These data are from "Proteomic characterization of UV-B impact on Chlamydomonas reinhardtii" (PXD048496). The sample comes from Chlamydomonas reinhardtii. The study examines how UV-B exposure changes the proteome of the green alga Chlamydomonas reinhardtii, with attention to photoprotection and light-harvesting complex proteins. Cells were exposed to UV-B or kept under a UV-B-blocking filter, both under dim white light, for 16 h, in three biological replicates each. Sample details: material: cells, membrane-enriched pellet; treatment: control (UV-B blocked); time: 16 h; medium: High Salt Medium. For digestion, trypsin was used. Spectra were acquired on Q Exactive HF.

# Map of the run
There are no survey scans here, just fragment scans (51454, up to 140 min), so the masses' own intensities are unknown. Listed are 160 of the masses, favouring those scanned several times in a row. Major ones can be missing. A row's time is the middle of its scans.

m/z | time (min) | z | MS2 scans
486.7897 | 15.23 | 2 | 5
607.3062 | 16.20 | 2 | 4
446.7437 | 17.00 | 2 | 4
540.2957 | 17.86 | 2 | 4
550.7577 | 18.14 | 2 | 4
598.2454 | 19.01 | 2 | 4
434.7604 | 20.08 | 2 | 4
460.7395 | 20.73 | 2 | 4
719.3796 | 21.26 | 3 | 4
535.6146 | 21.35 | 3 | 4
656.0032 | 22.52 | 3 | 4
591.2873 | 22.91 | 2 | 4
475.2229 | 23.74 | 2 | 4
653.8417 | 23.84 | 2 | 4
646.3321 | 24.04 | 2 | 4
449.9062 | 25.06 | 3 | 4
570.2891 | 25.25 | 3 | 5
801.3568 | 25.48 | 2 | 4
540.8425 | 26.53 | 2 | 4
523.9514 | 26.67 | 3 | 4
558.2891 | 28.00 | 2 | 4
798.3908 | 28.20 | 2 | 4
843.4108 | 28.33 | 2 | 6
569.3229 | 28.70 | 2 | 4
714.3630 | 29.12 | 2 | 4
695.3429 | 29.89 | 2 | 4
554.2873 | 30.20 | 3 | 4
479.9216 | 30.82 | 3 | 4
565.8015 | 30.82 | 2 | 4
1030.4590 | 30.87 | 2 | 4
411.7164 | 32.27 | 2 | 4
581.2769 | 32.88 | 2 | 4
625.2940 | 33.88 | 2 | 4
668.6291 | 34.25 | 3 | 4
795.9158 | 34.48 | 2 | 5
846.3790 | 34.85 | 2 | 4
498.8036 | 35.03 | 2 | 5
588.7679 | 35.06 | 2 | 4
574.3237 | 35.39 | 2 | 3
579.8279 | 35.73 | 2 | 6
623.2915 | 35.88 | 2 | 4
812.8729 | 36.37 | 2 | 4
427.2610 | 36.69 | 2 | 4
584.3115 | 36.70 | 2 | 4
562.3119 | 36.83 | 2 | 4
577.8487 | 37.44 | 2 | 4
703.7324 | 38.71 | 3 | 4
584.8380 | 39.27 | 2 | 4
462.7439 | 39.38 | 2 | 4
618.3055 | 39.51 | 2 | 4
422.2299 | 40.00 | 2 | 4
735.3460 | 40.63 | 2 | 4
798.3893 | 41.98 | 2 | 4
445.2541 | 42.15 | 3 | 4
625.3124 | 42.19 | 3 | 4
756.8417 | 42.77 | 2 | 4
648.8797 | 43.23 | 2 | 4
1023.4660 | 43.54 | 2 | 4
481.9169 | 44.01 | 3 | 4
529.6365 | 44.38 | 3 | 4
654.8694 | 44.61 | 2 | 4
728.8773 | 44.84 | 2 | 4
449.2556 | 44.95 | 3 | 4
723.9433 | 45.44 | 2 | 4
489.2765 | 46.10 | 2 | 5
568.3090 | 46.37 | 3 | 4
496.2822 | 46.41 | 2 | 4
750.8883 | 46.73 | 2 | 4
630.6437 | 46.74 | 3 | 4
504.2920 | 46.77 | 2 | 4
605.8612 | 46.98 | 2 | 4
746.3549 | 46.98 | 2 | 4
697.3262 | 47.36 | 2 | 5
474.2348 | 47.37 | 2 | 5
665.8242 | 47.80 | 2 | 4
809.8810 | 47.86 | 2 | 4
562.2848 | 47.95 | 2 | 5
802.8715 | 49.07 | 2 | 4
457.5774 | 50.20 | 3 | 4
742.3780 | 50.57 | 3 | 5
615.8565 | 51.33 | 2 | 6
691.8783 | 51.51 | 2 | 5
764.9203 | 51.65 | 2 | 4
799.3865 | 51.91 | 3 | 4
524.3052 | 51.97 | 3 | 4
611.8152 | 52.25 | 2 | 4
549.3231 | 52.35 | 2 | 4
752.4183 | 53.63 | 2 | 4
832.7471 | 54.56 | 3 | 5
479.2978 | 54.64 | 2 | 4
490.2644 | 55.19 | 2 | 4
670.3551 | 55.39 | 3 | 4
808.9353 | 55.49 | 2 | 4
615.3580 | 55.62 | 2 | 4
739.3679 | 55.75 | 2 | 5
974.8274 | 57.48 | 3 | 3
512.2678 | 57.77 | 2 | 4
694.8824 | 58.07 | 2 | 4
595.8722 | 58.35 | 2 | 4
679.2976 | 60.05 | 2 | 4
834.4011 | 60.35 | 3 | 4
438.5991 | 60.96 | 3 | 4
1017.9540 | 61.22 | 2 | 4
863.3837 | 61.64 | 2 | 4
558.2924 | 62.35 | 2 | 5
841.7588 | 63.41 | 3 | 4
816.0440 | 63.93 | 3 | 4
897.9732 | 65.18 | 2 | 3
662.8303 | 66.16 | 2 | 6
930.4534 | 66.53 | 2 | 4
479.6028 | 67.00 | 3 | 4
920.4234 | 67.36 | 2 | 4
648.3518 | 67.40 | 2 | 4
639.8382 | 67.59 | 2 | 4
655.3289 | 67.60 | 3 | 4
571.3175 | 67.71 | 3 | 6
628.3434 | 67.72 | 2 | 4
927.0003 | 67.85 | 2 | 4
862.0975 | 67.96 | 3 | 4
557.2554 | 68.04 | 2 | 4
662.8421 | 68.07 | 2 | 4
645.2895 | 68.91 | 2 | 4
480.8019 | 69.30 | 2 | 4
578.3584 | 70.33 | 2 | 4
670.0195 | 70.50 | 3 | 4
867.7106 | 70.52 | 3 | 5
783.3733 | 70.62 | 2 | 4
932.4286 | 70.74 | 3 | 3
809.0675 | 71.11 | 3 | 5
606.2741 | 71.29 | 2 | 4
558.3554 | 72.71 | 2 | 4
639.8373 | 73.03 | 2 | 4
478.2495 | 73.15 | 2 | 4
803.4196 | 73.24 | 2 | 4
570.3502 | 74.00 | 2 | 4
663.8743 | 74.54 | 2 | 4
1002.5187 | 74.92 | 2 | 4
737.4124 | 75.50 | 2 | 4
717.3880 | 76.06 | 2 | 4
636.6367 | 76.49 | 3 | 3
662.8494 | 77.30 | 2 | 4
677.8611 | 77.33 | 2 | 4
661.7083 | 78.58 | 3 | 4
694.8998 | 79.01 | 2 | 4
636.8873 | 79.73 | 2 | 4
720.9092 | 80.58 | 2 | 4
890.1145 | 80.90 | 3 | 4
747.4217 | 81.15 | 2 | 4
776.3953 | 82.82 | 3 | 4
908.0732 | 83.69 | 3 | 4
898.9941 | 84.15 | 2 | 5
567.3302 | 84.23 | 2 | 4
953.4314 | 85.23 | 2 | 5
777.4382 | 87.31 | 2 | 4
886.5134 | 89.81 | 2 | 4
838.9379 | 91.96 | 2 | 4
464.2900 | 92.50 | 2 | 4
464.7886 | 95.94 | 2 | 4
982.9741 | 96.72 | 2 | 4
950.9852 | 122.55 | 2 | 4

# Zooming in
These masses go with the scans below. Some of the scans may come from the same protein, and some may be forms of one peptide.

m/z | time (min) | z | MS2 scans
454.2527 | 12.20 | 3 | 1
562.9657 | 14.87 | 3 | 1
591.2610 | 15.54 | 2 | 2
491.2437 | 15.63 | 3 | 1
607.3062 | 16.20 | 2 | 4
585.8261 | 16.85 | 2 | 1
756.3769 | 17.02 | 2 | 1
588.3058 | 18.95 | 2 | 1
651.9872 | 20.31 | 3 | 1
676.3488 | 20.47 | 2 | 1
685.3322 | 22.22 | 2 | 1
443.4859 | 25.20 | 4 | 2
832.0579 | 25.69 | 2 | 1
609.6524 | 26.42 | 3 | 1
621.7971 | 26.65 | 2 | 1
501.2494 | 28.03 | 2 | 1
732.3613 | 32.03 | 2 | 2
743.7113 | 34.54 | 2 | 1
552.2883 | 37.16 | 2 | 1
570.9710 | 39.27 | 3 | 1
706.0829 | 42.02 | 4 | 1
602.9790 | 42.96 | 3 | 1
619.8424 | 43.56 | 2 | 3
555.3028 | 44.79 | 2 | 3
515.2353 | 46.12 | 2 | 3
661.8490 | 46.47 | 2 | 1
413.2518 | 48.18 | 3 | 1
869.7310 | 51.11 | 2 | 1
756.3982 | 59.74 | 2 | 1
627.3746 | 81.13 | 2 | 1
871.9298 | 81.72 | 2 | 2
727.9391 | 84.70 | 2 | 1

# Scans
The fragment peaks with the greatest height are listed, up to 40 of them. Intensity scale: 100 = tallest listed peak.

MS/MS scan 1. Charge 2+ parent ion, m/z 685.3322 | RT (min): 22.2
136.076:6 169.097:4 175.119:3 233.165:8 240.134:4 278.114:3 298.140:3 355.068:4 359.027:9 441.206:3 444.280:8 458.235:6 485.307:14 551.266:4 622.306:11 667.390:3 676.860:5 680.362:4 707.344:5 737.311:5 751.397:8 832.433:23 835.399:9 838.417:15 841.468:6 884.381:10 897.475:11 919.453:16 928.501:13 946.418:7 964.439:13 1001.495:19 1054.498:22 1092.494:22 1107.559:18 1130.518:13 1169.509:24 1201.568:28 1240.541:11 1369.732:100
Marked peaks:
  680.362 y5
  751.397 y6
  838.417 y7
  1001.495 y8
  1130.518 y9
  1201.568 y10
  169.097 b2
  240.134 b3
  298.140 internal PAE
  136.076 immonium Y
Putative peptide: APAEYSAYEQLK (0.99)
From: non-specific serine/threonine protein kinase (CHLRE_14g619166v5, A0A2K3CXV1)
Likely interfering peptide: YLQEETFPGER, 2+, precursor 684.83. Ions: y1 175.119, y4 458.235, y7 835.399, y8 964.439, y9 1092.494

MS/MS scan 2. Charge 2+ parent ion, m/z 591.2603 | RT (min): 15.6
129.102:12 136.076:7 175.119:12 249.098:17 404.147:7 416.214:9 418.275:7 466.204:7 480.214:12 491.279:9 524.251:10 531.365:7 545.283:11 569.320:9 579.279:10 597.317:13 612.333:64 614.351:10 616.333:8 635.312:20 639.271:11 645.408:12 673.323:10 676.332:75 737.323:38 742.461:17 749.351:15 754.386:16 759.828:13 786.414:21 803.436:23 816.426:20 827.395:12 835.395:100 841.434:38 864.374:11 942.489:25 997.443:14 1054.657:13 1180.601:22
Marked peaks:
  480.214 y4
  579.279 y5
  676.332 y6
  129.102 y1-H2O
  416.214 y4-CH4SO
  612.333 y6-CH4SO
  816.426 y8-CH4SO
Putative peptide: GEDGFPVM(+15.99)EGK (0.90)
From: Uncharacterized protein (CHLRE_01g054850v5, A0A2K3E8A6)

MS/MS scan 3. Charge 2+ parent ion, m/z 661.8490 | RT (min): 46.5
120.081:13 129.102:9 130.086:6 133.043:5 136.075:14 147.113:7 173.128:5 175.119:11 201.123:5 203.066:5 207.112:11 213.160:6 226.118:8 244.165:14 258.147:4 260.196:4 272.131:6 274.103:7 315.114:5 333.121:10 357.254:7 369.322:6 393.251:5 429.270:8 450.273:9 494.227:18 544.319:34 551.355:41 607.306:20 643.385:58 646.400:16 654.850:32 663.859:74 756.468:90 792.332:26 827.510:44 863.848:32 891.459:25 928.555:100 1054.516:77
Marked peaks:
  175.119 y1
  544.319 y5
  643.385 y6
  756.468 y7
  827.510 y8
  928.555 y9
  272.131 y2-NH3
  207.112 a2
  213.160 internal LV
  315.114 internal C(+57.02)TA-H2O
  333.121 internal C(+57.02)TA
  133.043 immonium C(cam)
  136.075 immonium Y
Putative peptide: AYC(+57.02)TALVAALNR (0.99)
From: Uncharacterized protein (CHLRE_01g054850v5, A0A2K3E8A6)

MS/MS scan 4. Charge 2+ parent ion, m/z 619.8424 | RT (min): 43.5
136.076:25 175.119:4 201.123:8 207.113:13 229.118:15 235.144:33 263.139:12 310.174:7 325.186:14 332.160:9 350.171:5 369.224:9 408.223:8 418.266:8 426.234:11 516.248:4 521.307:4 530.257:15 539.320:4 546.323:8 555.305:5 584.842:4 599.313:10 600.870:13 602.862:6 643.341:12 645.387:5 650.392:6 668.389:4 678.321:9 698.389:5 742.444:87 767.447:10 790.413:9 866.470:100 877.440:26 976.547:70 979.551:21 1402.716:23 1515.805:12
Marked peaks:
  418.266 y4
  546.323 y5
  645.387 y6
  742.444 y7
  976.547 y9
  263.139 b2
  350.171 b3
  332.160 b3-H2O
  235.144 a2
  325.186 internal PVQ
  426.234 internal PVQT
  539.320 internal PVQTL
  136.076 immonium Y
Putative peptide: YVSFPVQTLGK (0.99)
From: Uncharacterized protein (CHLRE_06g260100v5, A0A2K3DML1)

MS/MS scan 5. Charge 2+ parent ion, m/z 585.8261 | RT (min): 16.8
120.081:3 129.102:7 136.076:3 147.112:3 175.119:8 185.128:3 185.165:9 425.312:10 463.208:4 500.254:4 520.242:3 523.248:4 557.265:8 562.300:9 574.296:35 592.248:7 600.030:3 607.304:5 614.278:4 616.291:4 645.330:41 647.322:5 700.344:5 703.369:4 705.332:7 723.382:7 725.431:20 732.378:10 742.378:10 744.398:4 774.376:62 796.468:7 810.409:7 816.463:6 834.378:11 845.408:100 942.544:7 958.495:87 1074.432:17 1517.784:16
Marked peaks:
  175.119 y1
  574.296 y5
  645.330 y6
  774.376 y7
  845.408 y8
  958.495 y9
  557.265 y5-NH3
  185.165 a2
  185.128 internal LA
Putative peptide: VLLAEAPNTSR (0.99)
From: RRM domain-containing protein (CHLRE_12g544050v5, A0A2K3D6P2)

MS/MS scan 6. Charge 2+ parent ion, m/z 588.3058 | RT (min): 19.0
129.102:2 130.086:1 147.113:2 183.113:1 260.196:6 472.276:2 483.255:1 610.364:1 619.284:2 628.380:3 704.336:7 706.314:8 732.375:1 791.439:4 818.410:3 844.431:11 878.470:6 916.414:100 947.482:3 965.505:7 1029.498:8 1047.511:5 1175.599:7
Marked peaks:
  147.113 y1
  260.196 y2
  472.276 y4
  628.380 y5
  791.439 y6
  878.470 y7
  965.505 y8
  483.255 y8²⁺
  704.336 b6
  916.414 b8
  1029.498 b9
  129.102 y1-H2O
  130.086 y1-NH3
  610.364 y5-H2O
  183.113 a2
  1175.599 parent
Putative peptide: (-17.03)-QVSSYRPDLK (0.99)
From: Ribosomal eL28/Mak16 domain-containing protein (CHLRE_11g467578v5, A0A2K3D7C4)

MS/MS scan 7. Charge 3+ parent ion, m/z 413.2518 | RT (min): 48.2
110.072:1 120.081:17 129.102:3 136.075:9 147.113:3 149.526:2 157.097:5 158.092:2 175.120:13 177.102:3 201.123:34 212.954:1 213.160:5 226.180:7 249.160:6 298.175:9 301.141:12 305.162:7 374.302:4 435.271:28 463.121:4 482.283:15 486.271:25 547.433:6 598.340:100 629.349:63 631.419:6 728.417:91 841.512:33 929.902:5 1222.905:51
Marked peaks:
  175.120 y1
  482.283 y4
  629.349 y5
  728.417 y6
  841.512 y7
  213.160 b2
  158.092 y1-NH3
  298.175 internal SPL
  110.072 immonium H
  120.081 immonium F
Putative peptide: IVSPLVFAHVR (0.99)
From: Glutamine amidotransferase type-2 domain-containing protein (CHLRE_12g496950v5, A0A2K3D3J6)

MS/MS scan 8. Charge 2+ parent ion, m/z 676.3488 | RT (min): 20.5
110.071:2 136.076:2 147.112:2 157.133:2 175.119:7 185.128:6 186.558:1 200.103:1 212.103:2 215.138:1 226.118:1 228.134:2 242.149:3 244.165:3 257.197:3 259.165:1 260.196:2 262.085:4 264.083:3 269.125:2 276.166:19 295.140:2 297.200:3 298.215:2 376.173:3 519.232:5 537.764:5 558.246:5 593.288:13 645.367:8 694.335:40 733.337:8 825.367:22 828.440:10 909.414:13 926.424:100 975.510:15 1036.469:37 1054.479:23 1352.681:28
Marked peaks:
  175.119 y1
  276.166 y2
  593.288 y5
  694.335 y6
  926.424 y8
  1054.479 y9
  185.128 b2
  298.215 b3
  1036.469 y9-H2O
  519.232 y9-NH3²⁺
  157.133 a2
  242.149 internal LQ
Putative peptide: IALQTMTTTDTR (0.99)
From: 4-hydroxy-3-methylbut-2-en-1-yl diphosphate synthase (ferredoxin), chloroplastic (HDS, Q4VKB7)

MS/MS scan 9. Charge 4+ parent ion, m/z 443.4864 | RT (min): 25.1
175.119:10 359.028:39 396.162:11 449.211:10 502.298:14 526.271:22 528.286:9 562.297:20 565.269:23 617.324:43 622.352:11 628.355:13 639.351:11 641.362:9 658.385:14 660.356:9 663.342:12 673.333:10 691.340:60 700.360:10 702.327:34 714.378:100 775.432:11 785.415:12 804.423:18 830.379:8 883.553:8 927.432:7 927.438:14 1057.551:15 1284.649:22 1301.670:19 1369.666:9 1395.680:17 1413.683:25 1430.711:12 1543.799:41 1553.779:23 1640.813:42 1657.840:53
Marked peaks:
  175.119 y1
  1301.670 y10
  1430.711 y11
  1543.799 y12
  1657.840 y13
  663.342 b11²⁺
  1284.649 y10-NH3
  1413.683 y11-NH3
  1640.813 y13-NH3
Putative peptide: INLESRPWISERDR (0.90)
From: 30S ribosomal protein 3, chloroplastic (CHLRE_02g083950v5, A8I8A3)

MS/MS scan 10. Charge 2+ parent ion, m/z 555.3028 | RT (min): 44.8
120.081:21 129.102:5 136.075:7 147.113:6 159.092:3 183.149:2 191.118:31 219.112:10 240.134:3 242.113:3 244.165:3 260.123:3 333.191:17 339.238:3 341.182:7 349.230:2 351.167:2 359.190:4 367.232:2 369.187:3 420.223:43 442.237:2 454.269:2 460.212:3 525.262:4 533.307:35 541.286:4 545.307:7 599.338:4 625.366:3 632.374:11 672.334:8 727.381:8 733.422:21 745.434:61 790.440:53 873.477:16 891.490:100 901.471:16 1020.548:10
Marked peaks:
  147.113 y1
  333.191 y2
  420.223 y3
  533.307 y4
  632.374 y5
  733.422 y6
  790.440 y7
  891.490 y8
  219.112 b2
  129.102 y1-H2O
  873.477 y8-H2O
  1020.548 y9-H2O
  191.118 a2
  242.113 internal TGT-H2O
  260.123 internal TGT
  359.190 internal TGTV
  120.081 immonium F
  159.092 immonium W
Putative peptide: AFTGTVISWK (0.99)
From: Chloroplast nucleosome assembly protein-like (cnapl, A2BCY1)

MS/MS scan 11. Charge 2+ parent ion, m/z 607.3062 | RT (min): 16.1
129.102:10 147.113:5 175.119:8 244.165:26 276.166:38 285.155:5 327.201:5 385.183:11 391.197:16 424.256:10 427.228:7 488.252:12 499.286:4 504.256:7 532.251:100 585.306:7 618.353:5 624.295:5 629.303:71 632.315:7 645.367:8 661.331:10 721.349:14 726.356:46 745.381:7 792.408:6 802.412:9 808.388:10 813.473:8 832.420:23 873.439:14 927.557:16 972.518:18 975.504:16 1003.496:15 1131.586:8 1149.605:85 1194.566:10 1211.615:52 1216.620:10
Marked peaks:
  147.113 y1
  391.197 y3
  488.252 y4
  585.306 y5
  385.183 b3
  532.251 b4
  629.303 b5
  726.356 b6
  129.102 y1-H2O
  327.201 y3-CH4SO
  424.256 y4-CH4SO
  1003.496 b9-CH4SO
  504.256 a4
Putative peptide: (+42.01)-ADRFPPPPM(+15.99)K (0.99)
From: NADH dehydrogenase [ubiquinone] 1 beta subcomplex subunit 7 (CHLRE_06g278188v5, Q6UKY7)

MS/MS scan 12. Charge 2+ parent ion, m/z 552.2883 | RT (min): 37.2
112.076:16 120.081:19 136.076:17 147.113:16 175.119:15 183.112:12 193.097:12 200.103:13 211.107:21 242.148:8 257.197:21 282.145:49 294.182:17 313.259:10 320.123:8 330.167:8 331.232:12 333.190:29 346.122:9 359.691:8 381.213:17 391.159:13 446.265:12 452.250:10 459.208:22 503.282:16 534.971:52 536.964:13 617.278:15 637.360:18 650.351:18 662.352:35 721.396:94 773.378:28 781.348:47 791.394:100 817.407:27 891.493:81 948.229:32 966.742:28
Marked peaks:
  147.113 y1
  333.190 y2
  662.352 y5
  791.394 y6
  200.103 b3
  773.378 y6-H2O
  330.167 internal TDI
  346.122 internal ETD
  459.208 internal LETD
Putative peptide: GAALETDIWK (0.98)
From: Uncharacterized protein (CHLRE_06g294750v5, A8JFJ1)

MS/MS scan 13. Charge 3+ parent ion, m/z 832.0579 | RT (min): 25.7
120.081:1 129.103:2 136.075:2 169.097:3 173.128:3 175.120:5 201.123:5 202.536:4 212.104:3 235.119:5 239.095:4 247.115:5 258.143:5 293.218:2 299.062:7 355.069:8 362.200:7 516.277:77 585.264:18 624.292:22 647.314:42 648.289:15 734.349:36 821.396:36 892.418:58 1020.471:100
Marked peaks:
  362.200 y4
  516.277 y6
  647.314 y7
  734.349 y8
  821.396 y9
  892.418 y10
  1020.471 y12
  201.123 b2
  258.143 b3
  129.103 y1-H2O
  173.128 a2
  212.104 internal PGG
Putative peptide: SLGTAGAAAEEAGTSGAAGAASSMPGGSAK as its M+1 isotope (0.90)
From: Small-subunit processome Utp12 domain-containing protein (CHLRE_12g538500v5, A0A2K3D5C1)

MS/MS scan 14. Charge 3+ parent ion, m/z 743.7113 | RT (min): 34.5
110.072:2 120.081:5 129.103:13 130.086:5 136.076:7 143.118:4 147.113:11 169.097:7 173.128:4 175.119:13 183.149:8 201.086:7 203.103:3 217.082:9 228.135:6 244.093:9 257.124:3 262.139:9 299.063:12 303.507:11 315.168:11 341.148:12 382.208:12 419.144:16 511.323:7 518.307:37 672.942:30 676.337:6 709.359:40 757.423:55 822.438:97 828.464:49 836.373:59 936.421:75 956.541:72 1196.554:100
Marked peaks:
  147.113 y1
  936.421 y9
  1196.554 y11
  228.135 b2
  709.359 b7
  822.438 b8
  129.103 y1-H2O
  130.086 y1-NH3
  315.168 y3-H2O
  382.208 b4-H2O
  201.086 internal AE
  110.072 immonium H
Putative peptide: LNTAHTALPLM(+15.99)LTSSAEQEGK as its M+1 isotope (0.90)
From: U3 small nucleolar RNA-associated protein 22 (CHLRE_07g332800v5, A0A2K3DK03)

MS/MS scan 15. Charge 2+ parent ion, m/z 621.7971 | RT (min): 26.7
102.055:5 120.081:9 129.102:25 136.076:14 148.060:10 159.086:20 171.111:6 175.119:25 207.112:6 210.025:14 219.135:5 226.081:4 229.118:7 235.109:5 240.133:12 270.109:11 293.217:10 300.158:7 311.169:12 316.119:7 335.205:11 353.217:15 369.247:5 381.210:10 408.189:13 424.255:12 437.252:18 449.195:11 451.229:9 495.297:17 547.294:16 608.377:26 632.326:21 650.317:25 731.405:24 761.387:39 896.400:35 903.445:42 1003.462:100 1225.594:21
Marked peaks:
  148.060 y1
  1003.462 y9
  240.133 b2
  353.217 b3
  424.255 b4
  495.297 b5
  608.377 b6
  335.205 b3-H2O
  369.247 internal LAAL
  102.055 immonium E
Putative peptide: (-17.03)-QKLAALQDDEE (0.99)
From: Large ribosomal subunit protein uL18 C-terminal eukaryotes domain-containing protein (CHLRE_14g621450v5, A8HP55)

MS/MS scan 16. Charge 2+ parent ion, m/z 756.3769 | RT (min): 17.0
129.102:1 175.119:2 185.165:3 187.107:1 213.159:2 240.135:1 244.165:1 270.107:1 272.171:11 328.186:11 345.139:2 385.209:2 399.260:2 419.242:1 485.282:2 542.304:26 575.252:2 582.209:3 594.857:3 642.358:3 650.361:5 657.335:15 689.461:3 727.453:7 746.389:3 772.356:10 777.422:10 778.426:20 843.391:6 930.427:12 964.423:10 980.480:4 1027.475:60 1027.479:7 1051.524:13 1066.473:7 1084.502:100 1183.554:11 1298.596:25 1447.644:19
Marked peaks:
  175.119 y1
  485.282 y5
  542.304 y6
  657.335 y7
  772.356 y8
  843.391 y9
  930.427 y10
  1027.479 y11
  1084.502 y12
  1298.596 y14
  213.159 b2
  328.186 b3
  185.165 a2
  240.135 internal PAA
  270.107 internal DGP
Putative peptide: LVDVGPSADDGPAAAR as its M+1 isotope (0.99)
From: U3 small nucleolar RNA-associated protein 22 (CHLRE_07g332800v5, A0A2K3DK03)

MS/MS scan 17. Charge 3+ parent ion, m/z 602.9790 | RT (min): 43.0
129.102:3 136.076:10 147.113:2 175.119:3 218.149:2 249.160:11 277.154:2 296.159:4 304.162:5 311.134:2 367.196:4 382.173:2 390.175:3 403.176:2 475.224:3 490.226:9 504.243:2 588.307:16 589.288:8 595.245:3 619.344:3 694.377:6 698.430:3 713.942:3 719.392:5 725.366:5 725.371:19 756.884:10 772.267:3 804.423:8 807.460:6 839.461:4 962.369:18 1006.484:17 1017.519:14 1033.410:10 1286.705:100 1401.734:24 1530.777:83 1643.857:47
Marked peaks:
  175.119 y1
  304.162 y2
  490.226 y4
  589.288 y5
  1017.519 y9
  1286.705 y11
  1401.734 y12
  1530.777 y13
  1643.857 y14
  277.154 b2
  1006.484 b8
  756.884 y13-H2O²⁺
  249.160 a2
  136.076 immonium Y
Putative peptide: YLEDIRSEVLVGEER (0.99)
From: Chloroplast nucleosome assembly protein-like (cnapl, A2BCY1)

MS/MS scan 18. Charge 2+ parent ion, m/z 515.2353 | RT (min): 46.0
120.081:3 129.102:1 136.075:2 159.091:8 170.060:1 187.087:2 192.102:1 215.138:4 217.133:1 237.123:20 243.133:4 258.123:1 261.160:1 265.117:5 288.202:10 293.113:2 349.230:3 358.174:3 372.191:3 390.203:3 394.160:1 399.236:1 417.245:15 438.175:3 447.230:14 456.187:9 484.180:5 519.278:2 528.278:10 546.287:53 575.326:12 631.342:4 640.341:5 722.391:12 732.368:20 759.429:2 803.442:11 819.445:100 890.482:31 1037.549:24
Marked peaks:
  288.202 y2
  417.245 y3
  546.287 y4
  732.368 y5
  484.180 b4
  399.236 y3-H2O
  528.278 y4-H2O
  358.174 y5-NH3²⁺
  456.187 a4
  159.091 immonium W
Putative peptide: (-17.03)-QDAWEELR (0.99)
From: 30S ribosomal protein 3, chloroplastic (CHLRE_02g083950v5, A8I8A3)
Likely interfering peptide: TYEIFAPFKGTGGR, 3+, precursor 515.27. Ions: b2 265.117, b3 394.160, y5 447.230, y6 575.326, y7 722.391, y8 819.445, y9 890.482, y10 1037.549

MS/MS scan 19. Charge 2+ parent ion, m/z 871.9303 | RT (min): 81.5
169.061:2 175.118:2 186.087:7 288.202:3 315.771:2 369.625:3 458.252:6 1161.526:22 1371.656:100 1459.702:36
Marked peaks:
  175.118 y1
  458.252 y3
  1161.526 y8
  1371.656 y10
  186.087 b2
  169.061 b2-NH3
Putative peptide: GQVSPLTEYYFWPR (0.90)
From: 30S ribosomal protein 3, chloroplastic (CHLRE_02g083950v5, A8I8A3)

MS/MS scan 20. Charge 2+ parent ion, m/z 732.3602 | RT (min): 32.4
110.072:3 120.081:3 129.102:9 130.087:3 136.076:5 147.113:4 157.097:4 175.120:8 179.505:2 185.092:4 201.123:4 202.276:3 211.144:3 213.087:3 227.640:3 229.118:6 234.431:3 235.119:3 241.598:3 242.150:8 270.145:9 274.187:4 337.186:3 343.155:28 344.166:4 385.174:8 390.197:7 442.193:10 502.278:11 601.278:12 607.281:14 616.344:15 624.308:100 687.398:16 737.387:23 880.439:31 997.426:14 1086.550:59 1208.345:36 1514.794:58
Marked peaks:
  147.113 y1
  390.197 y3
  624.308 y5
  737.387 y6
  270.145 b3
  385.174 b4
  442.193 b5
  129.102 y1-H2O
  130.087 y1-NH3
  607.281 y5-NH3
  242.150 a3
  110.072 immonium H
Putative peptide: (+27.99)-GALDGGLDIPHNEK (0.80)
From: Large ribosomal subunit protein uL18 C-terminal eukaryotes domain-containing protein (CHLRE_14g621450v5, A8HP55), if the peptide is right

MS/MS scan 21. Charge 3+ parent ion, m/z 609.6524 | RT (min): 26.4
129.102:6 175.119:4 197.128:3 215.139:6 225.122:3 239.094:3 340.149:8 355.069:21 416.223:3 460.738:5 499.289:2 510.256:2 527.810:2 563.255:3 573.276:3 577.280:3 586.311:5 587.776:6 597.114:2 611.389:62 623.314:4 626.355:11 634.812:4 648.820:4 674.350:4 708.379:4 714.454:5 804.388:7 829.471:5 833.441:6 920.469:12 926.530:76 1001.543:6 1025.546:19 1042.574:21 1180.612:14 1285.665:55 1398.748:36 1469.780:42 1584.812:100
Marked peaks:
  175.119 y1
  416.223 y4
  626.355 y6
  1042.574 y9
  586.311 y10²⁺
  1285.665 y11
  1398.748 y12
  1469.780 y13
  1584.812 y14
  1025.546 y9-NH3
  634.812 y11-NH3²⁺
  225.122 b2-H2O
  340.149 b3-H2O
  215.139 a2
Putative peptide: EIDAINEPYRPIPSGR (0.99)
From: Uncharacterized protein (CHLRE_06g294750v5, A8JFJ1)

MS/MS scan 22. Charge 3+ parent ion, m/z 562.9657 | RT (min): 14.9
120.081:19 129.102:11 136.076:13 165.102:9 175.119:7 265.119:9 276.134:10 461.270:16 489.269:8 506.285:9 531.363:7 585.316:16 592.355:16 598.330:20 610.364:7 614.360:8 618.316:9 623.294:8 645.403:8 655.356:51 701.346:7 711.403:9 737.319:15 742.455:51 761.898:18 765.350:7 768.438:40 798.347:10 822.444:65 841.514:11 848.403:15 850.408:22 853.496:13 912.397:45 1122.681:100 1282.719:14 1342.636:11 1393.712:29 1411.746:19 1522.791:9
Marked peaks:
  461.270 y5
  598.330 y6
  655.356 y7
  768.438 y8
  506.285 y10²⁺
  585.316 y12²⁺
  1282.719 y13
  1411.746 y14
  276.134 b2
  129.102 y1-H2O
  1522.791 b15-H2O
  761.898 b15-H2O²⁺
  120.081 immonium F
Putative peptide: FQELSADKLGHAGSVK (0.99)
From: T-complex protein 1 subunit epsilon (CHLRE_03g156750v5, A8J7J2)

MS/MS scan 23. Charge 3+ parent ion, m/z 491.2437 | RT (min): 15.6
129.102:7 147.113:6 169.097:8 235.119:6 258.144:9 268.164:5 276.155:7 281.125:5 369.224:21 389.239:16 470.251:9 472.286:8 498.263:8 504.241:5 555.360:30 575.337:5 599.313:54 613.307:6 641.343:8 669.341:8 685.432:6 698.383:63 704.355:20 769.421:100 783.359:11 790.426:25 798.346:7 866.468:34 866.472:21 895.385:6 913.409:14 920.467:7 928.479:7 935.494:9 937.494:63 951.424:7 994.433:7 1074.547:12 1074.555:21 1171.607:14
Marked peaks:
  147.113 y1
  276.155 y2
  389.239 y3
  575.337 y5
  790.426 y7
  937.494 y8
  1074.555 y9
  1171.607 y10
  129.102 y1-H2O
  258.144 y2-H2O
  920.467 y8-NH3
Putative peptide: ADNPHFTNSVLEK (0.99)
From: Chloroplast nucleosome assembly protein-like (cnapl, A2BCY1)
Likely interfering peptide: LPAVTEPPR, 2+, precursor 490.28. Ions: y3 369.224, y4 498.263, y5 599.313, y6 698.383, y7 769.421, y8 866.472

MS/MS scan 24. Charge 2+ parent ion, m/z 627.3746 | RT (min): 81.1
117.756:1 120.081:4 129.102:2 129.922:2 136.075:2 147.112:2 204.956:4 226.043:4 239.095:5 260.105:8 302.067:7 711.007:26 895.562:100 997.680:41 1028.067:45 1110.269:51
Marked peaks:
  895.562 y8
  260.105 b2
Putative peptide: VC(+57.02)VPNIIAVLR (0.60)
From: U3 small nucleolar RNA-associated protein 22 (CHLRE_07g332800v5, A0A2K3DK03), if the peptide is right

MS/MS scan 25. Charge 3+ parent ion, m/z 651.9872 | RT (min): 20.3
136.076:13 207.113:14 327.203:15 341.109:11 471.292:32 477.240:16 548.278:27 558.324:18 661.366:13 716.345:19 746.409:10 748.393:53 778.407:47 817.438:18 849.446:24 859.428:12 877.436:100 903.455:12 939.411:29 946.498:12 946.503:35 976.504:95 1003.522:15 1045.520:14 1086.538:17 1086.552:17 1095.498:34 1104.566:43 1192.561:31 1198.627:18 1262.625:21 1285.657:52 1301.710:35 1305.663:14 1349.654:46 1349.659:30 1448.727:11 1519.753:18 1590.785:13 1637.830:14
Marked peaks:
  746.409 y6
  817.438 y7
  1262.625 y11
  1349.659 y12
  1448.727 y13
  1519.753 y14
  1590.785 y15
  1198.627 y11-CH4SO
  1285.657 y12-CH4SO
  207.113 a2
  136.076 immonium Y
Putative peptide: YAEAAVSSDDKALM(+15.99)EPLK (0.90)
From: 30S ribosomal protein 3, chloroplastic (CHLRE_02g083950v5, A8I8A3)

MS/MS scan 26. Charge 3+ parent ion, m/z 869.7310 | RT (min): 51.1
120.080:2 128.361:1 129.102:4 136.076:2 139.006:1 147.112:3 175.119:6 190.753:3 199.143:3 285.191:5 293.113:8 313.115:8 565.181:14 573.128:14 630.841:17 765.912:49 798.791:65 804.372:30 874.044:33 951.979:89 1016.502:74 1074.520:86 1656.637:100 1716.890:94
Marked peaks:
  175.119 y1
  765.912 y15²⁺
  1716.890 y17
  951.979 y19²⁺
  1016.502 y20²⁺
  313.115 b3-H2O
Putative peptide: ESNEDEGEGEGGGVSTTDALDLLRR as its M+1 isotope (0.90)
From: protein-serine/threonine phosphatase (CHLRE_09g410600v5, A8J4N7)

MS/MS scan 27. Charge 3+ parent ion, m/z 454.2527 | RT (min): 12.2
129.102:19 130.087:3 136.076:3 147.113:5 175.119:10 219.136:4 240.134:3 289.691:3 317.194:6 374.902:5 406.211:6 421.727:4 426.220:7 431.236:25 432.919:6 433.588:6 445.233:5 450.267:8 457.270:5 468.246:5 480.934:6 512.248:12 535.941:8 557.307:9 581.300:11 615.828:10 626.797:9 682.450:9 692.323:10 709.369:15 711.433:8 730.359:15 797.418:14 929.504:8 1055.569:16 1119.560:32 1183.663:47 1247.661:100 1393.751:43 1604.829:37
Marked peaks:
  147.113 y1
  406.211 y3
  1119.560 y9
  1247.661 y10
  421.727 b7²⁺
  129.102 y1-H2O
  130.087 y1-NH3
  1055.569 y9-CH4SO
  1183.663 y10-CH4SO
  615.828 y10-NH3²⁺
  432.919 parent-CH4SO³⁺
Putative peptide: LKRPM(+15.99)AEIC(+57.02)VK (0.98)
From: T-complex protein 1 subunit epsilon (CHLRE_03g156750v5, A8J7J2)

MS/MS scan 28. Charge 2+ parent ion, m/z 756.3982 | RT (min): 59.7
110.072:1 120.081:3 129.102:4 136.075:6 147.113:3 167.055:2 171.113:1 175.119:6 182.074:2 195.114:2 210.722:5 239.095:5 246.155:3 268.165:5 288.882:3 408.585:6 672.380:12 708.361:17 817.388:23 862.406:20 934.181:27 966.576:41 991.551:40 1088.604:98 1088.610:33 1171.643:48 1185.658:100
Marked peaks:
  175.119 y1
  708.361 y5
  991.551 y8
  1088.610 y9
  1185.658 y10
  268.165 internal PGI
  136.075 immonium Y
Putative peptide: YYPPGIILQYER (0.90)
From: Dynein assembly factor with WD repeat domains 1 (DAW1, Q3Y8L7)

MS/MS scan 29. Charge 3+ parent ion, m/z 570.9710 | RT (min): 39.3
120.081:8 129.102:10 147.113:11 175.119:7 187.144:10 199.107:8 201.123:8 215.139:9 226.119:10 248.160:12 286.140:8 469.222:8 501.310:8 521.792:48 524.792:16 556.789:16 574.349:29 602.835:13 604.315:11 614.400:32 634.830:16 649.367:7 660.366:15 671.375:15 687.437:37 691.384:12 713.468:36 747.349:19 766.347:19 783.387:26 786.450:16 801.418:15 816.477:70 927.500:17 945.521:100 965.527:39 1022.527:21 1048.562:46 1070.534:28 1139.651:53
Marked peaks:
  147.113 y1
  248.160 y2
  965.527 y8
  556.789 y9²⁺
  634.830 y11²⁺
  691.384 y12²⁺
  215.139 b2
  129.102 y1-H2O
  1048.562 y9-CH4SO
  602.835 y11-CH4SO²⁺
  187.144 a2
  120.081 immonium F
Putative peptide: LTDLGVM(+15.99)FDKEVVTK (0.99)
From: Uncharacterized protein (CHLRE_01g054850v5, A0A2K3E8A6)

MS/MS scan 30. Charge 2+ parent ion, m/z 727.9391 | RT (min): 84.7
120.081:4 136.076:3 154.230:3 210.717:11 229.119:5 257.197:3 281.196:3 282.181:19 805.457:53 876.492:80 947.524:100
Marked peaks:
  805.457 y7
  876.492 y8
  947.524 y9
  282.181 internal LPA
  120.081 immonium F
Putative peptide: LLPALAATTFALPR (0.60)
From: U3 small nucleolar RNA-associated protein 22 (CHLRE_07g332800v5, A0A2K3DK03), if the peptide is right

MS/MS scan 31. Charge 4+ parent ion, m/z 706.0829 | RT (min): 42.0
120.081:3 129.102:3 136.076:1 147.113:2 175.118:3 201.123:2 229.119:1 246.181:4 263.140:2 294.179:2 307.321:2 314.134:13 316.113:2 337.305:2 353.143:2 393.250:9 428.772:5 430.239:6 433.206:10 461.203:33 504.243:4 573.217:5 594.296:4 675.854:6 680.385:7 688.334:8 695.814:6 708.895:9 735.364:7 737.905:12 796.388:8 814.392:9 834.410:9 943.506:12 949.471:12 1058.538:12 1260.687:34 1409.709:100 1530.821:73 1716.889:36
Marked peaks:
  175.118 y1
  393.250 y6²⁺
  428.772 y7²⁺
  1260.687 y11
  680.385 y12²⁺
  708.895 y13²⁺
  1530.821 y15
  1716.889 y17
  573.217 b11-NH3²⁺
  316.113 internal EGE
Putative peptide: SKESNEDEGEGEGGGVSTTDALDLLRR (0.90)
From: protein-serine/threonine phosphatase (CHLRE_09g410600v5, A8J4N7)

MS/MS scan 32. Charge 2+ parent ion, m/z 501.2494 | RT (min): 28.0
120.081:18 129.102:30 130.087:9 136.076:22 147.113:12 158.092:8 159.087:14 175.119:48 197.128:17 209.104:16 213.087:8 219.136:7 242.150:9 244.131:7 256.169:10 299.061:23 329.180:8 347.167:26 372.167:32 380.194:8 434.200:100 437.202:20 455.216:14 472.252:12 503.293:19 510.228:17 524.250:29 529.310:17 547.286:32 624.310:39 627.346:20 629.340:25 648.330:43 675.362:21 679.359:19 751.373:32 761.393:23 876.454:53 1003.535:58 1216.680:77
Marked peaks:
  175.119 y1
  347.167 y3
  434.200 y4
  547.286 y5
  648.330 y6
  455.216 b4
  158.092 y1-NH3
  437.202 b4-H2O
  197.128 a2
Putative peptide: (-17.03)-QLETLSGDR (0.99)

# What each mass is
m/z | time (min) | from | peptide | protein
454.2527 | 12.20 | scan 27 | LKRPM(+15.99)AEIC(+57.02)VK | T-complex protein 1 subunit epsilon (A8J7J2)
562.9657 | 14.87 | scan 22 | FQELSADKLGHAGSVK | T-complex protein 1 subunit epsilon (A8J7J2)
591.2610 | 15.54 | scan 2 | GEDGFPVM(+15.99)EGK | Uncharacterized protein (A0A2K3E8A6)
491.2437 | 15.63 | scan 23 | ADNPHFTNSVLEK | cnapl
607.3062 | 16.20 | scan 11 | (+42.01)-ADRFPPPPM(+15.99)K | NADH dehydrogenase [ubiquinone] 1 beta subcomplex subunit 7 (Q6UKY7)
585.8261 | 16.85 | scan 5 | VLLAEAPNTSR | RRM domain-containing protein (A0A2K3D6P2)
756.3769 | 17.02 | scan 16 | LVDVGPSADDGPAAAR as its M+1 isotope | U3 small nucleolar RNA-associated protein 22 (A0A2K3DK03)
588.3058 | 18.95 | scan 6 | (-17.03)-QVSSYRPDLK | Ribosomal eL28/Mak16 domain-containing protein (A0A2K3D7C4)
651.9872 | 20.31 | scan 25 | YAEAAVSSDDKALM(+15.99)EPLK | 30S ribosomal protein 3, chloroplastic (A8I8A3)
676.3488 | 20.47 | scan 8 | IALQTMTTTDTR | HDS
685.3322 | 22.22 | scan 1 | APAEYSAYEQLK | non-specific serine/threonine protein kinase (A0A2K3CXV1)
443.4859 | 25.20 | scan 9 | INLESRPWISERDR | 30S ribosomal protein 3, chloroplastic (A8I8A3)
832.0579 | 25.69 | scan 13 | SLGTAGAAAEEAGTSGAAGAASSMPGGSAK as its M+1 isotope | Small-subunit processome Utp12 domain-containing protein (A0A2K3D5C1)
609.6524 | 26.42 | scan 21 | EIDAINEPYRPIPSGR | Uncharacterized protein (A8JFJ1)
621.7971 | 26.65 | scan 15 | (-17.03)-QKLAALQDDEE | Large ribosomal subunit protein uL18 C-terminal eukaryotes domain-containing protein (A8HP55)
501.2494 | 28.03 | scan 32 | (-17.03)-QLETLSGDR | -
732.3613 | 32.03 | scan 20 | (+27.99)-GALDGGLDIPHNEK (uncertain) | Large ribosomal subunit protein uL18 C-terminal eukaryotes domain-containing protein (A8HP55), if the peptide is right
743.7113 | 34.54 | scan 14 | LNTAHTALPLM(+15.99)LTSSAEQEGK as its M+1 isotope | U3 small nucleolar RNA-associated protein 22 (A0A2K3DK03)
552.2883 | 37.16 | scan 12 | GAALETDIWK | Uncharacterized protein (A8JFJ1)
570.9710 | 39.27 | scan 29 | LTDLGVM(+15.99)FDKEVVTK | Uncharacterized protein (A0A2K3E8A6)
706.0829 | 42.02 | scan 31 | SKESNEDEGEGEGGGVSTTDALDLLRR | protein-serine/threonine phosphatase (A8J4N7)
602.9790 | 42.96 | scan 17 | YLEDIRSEVLVGEER | cnapl
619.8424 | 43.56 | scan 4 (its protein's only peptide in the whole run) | YVSFPVQTLGK | Uncharacterized protein (A0A2K3DML1) (rests on one peptide)
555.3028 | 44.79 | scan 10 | AFTGTVISWK | cnapl
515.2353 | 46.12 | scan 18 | (-17.03)-QDAWEELR | 30S ribosomal protein 3, chloroplastic (A8I8A3)
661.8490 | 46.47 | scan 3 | AYC(+57.02)TALVAALNR | Uncharacterized protein (A0A2K3E8A6)
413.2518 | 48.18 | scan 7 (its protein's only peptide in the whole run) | IVSPLVFAHVR | Glutamine amidotransferase type-2 domain-containing protein (A0A2K3D3J6) (rests on one peptide)
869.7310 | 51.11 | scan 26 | ESNEDEGEGEGGGVSTTDALDLLRR as its M+1 isotope | protein-serine/threonine phosphatase (A8J4N7)
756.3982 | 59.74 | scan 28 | YYPPGIILQYER | DAW1
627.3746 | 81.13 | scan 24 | VC(+57.02)VPNIIAVLR (uncertain) | U3 small nucleolar RNA-associated protein 22 (A0A2K3DK03), if the peptide is right
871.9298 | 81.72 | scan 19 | GQVSPLTEYYFWPR | 30S ribosomal protein 3, chloroplastic (A8I8A3)
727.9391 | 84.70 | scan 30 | LLPALAATTFALPR (uncertain) | U3 small nucleolar RNA-associated protein 22 (A0A2K3DK03), if the peptide is right

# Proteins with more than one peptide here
- Scans 2, 3 and 29: 3 peptides of Uncharacterized protein (CHLRE_01g054850v5, A0A2K3E8A6). These scans cover residues 144-158, 165-175 and 204-215 of its 228 residues.
- Scans 9, 18, 19 and 25: 4 peptides of 30S ribosomal protein 3, chloroplastic (CHLRE_02g083950v5, A8I8A3). These scans cover residues 151-168 and 225-260 of its 298 residues.
- Scans 10, 17 and 23: 3 peptides of Chloroplast nucleosome assembly protein-like (cnapl, A2BCY1). These scans cover residues 182-196, 206-218 and 232-241 of its 350 residues.
- Scans 12 and 21: 2 peptides of Uncharacterized protein (CHLRE_06g294750v5, A8JFJ1). These scans cover residues 68-77 and 141-156 of its 383 residues.
- Scans 14 and 16: 2 peptides of U3 small nucleolar RNA-associated protein 22 (CHLRE_07g332800v5, A0A2K3DK03). These scans cover residues 710-725 and 1399-1419 of its 1463 residues. Scans 24 and 30 may belong here too.
- Scans 22 and 27: 2 peptides of T-complex protein 1 subunit epsilon (CHLRE_03g156750v5, A8J7J2). These scans cover residues 177-187 and 341-356 of its 536 residues.
- Scans 26 and 31: 2 peptides of protein-serine/threonine phosphatase (CHLRE_09g410600v5, A8J4N7). These scans cover residues 118-144 of its 361 residues.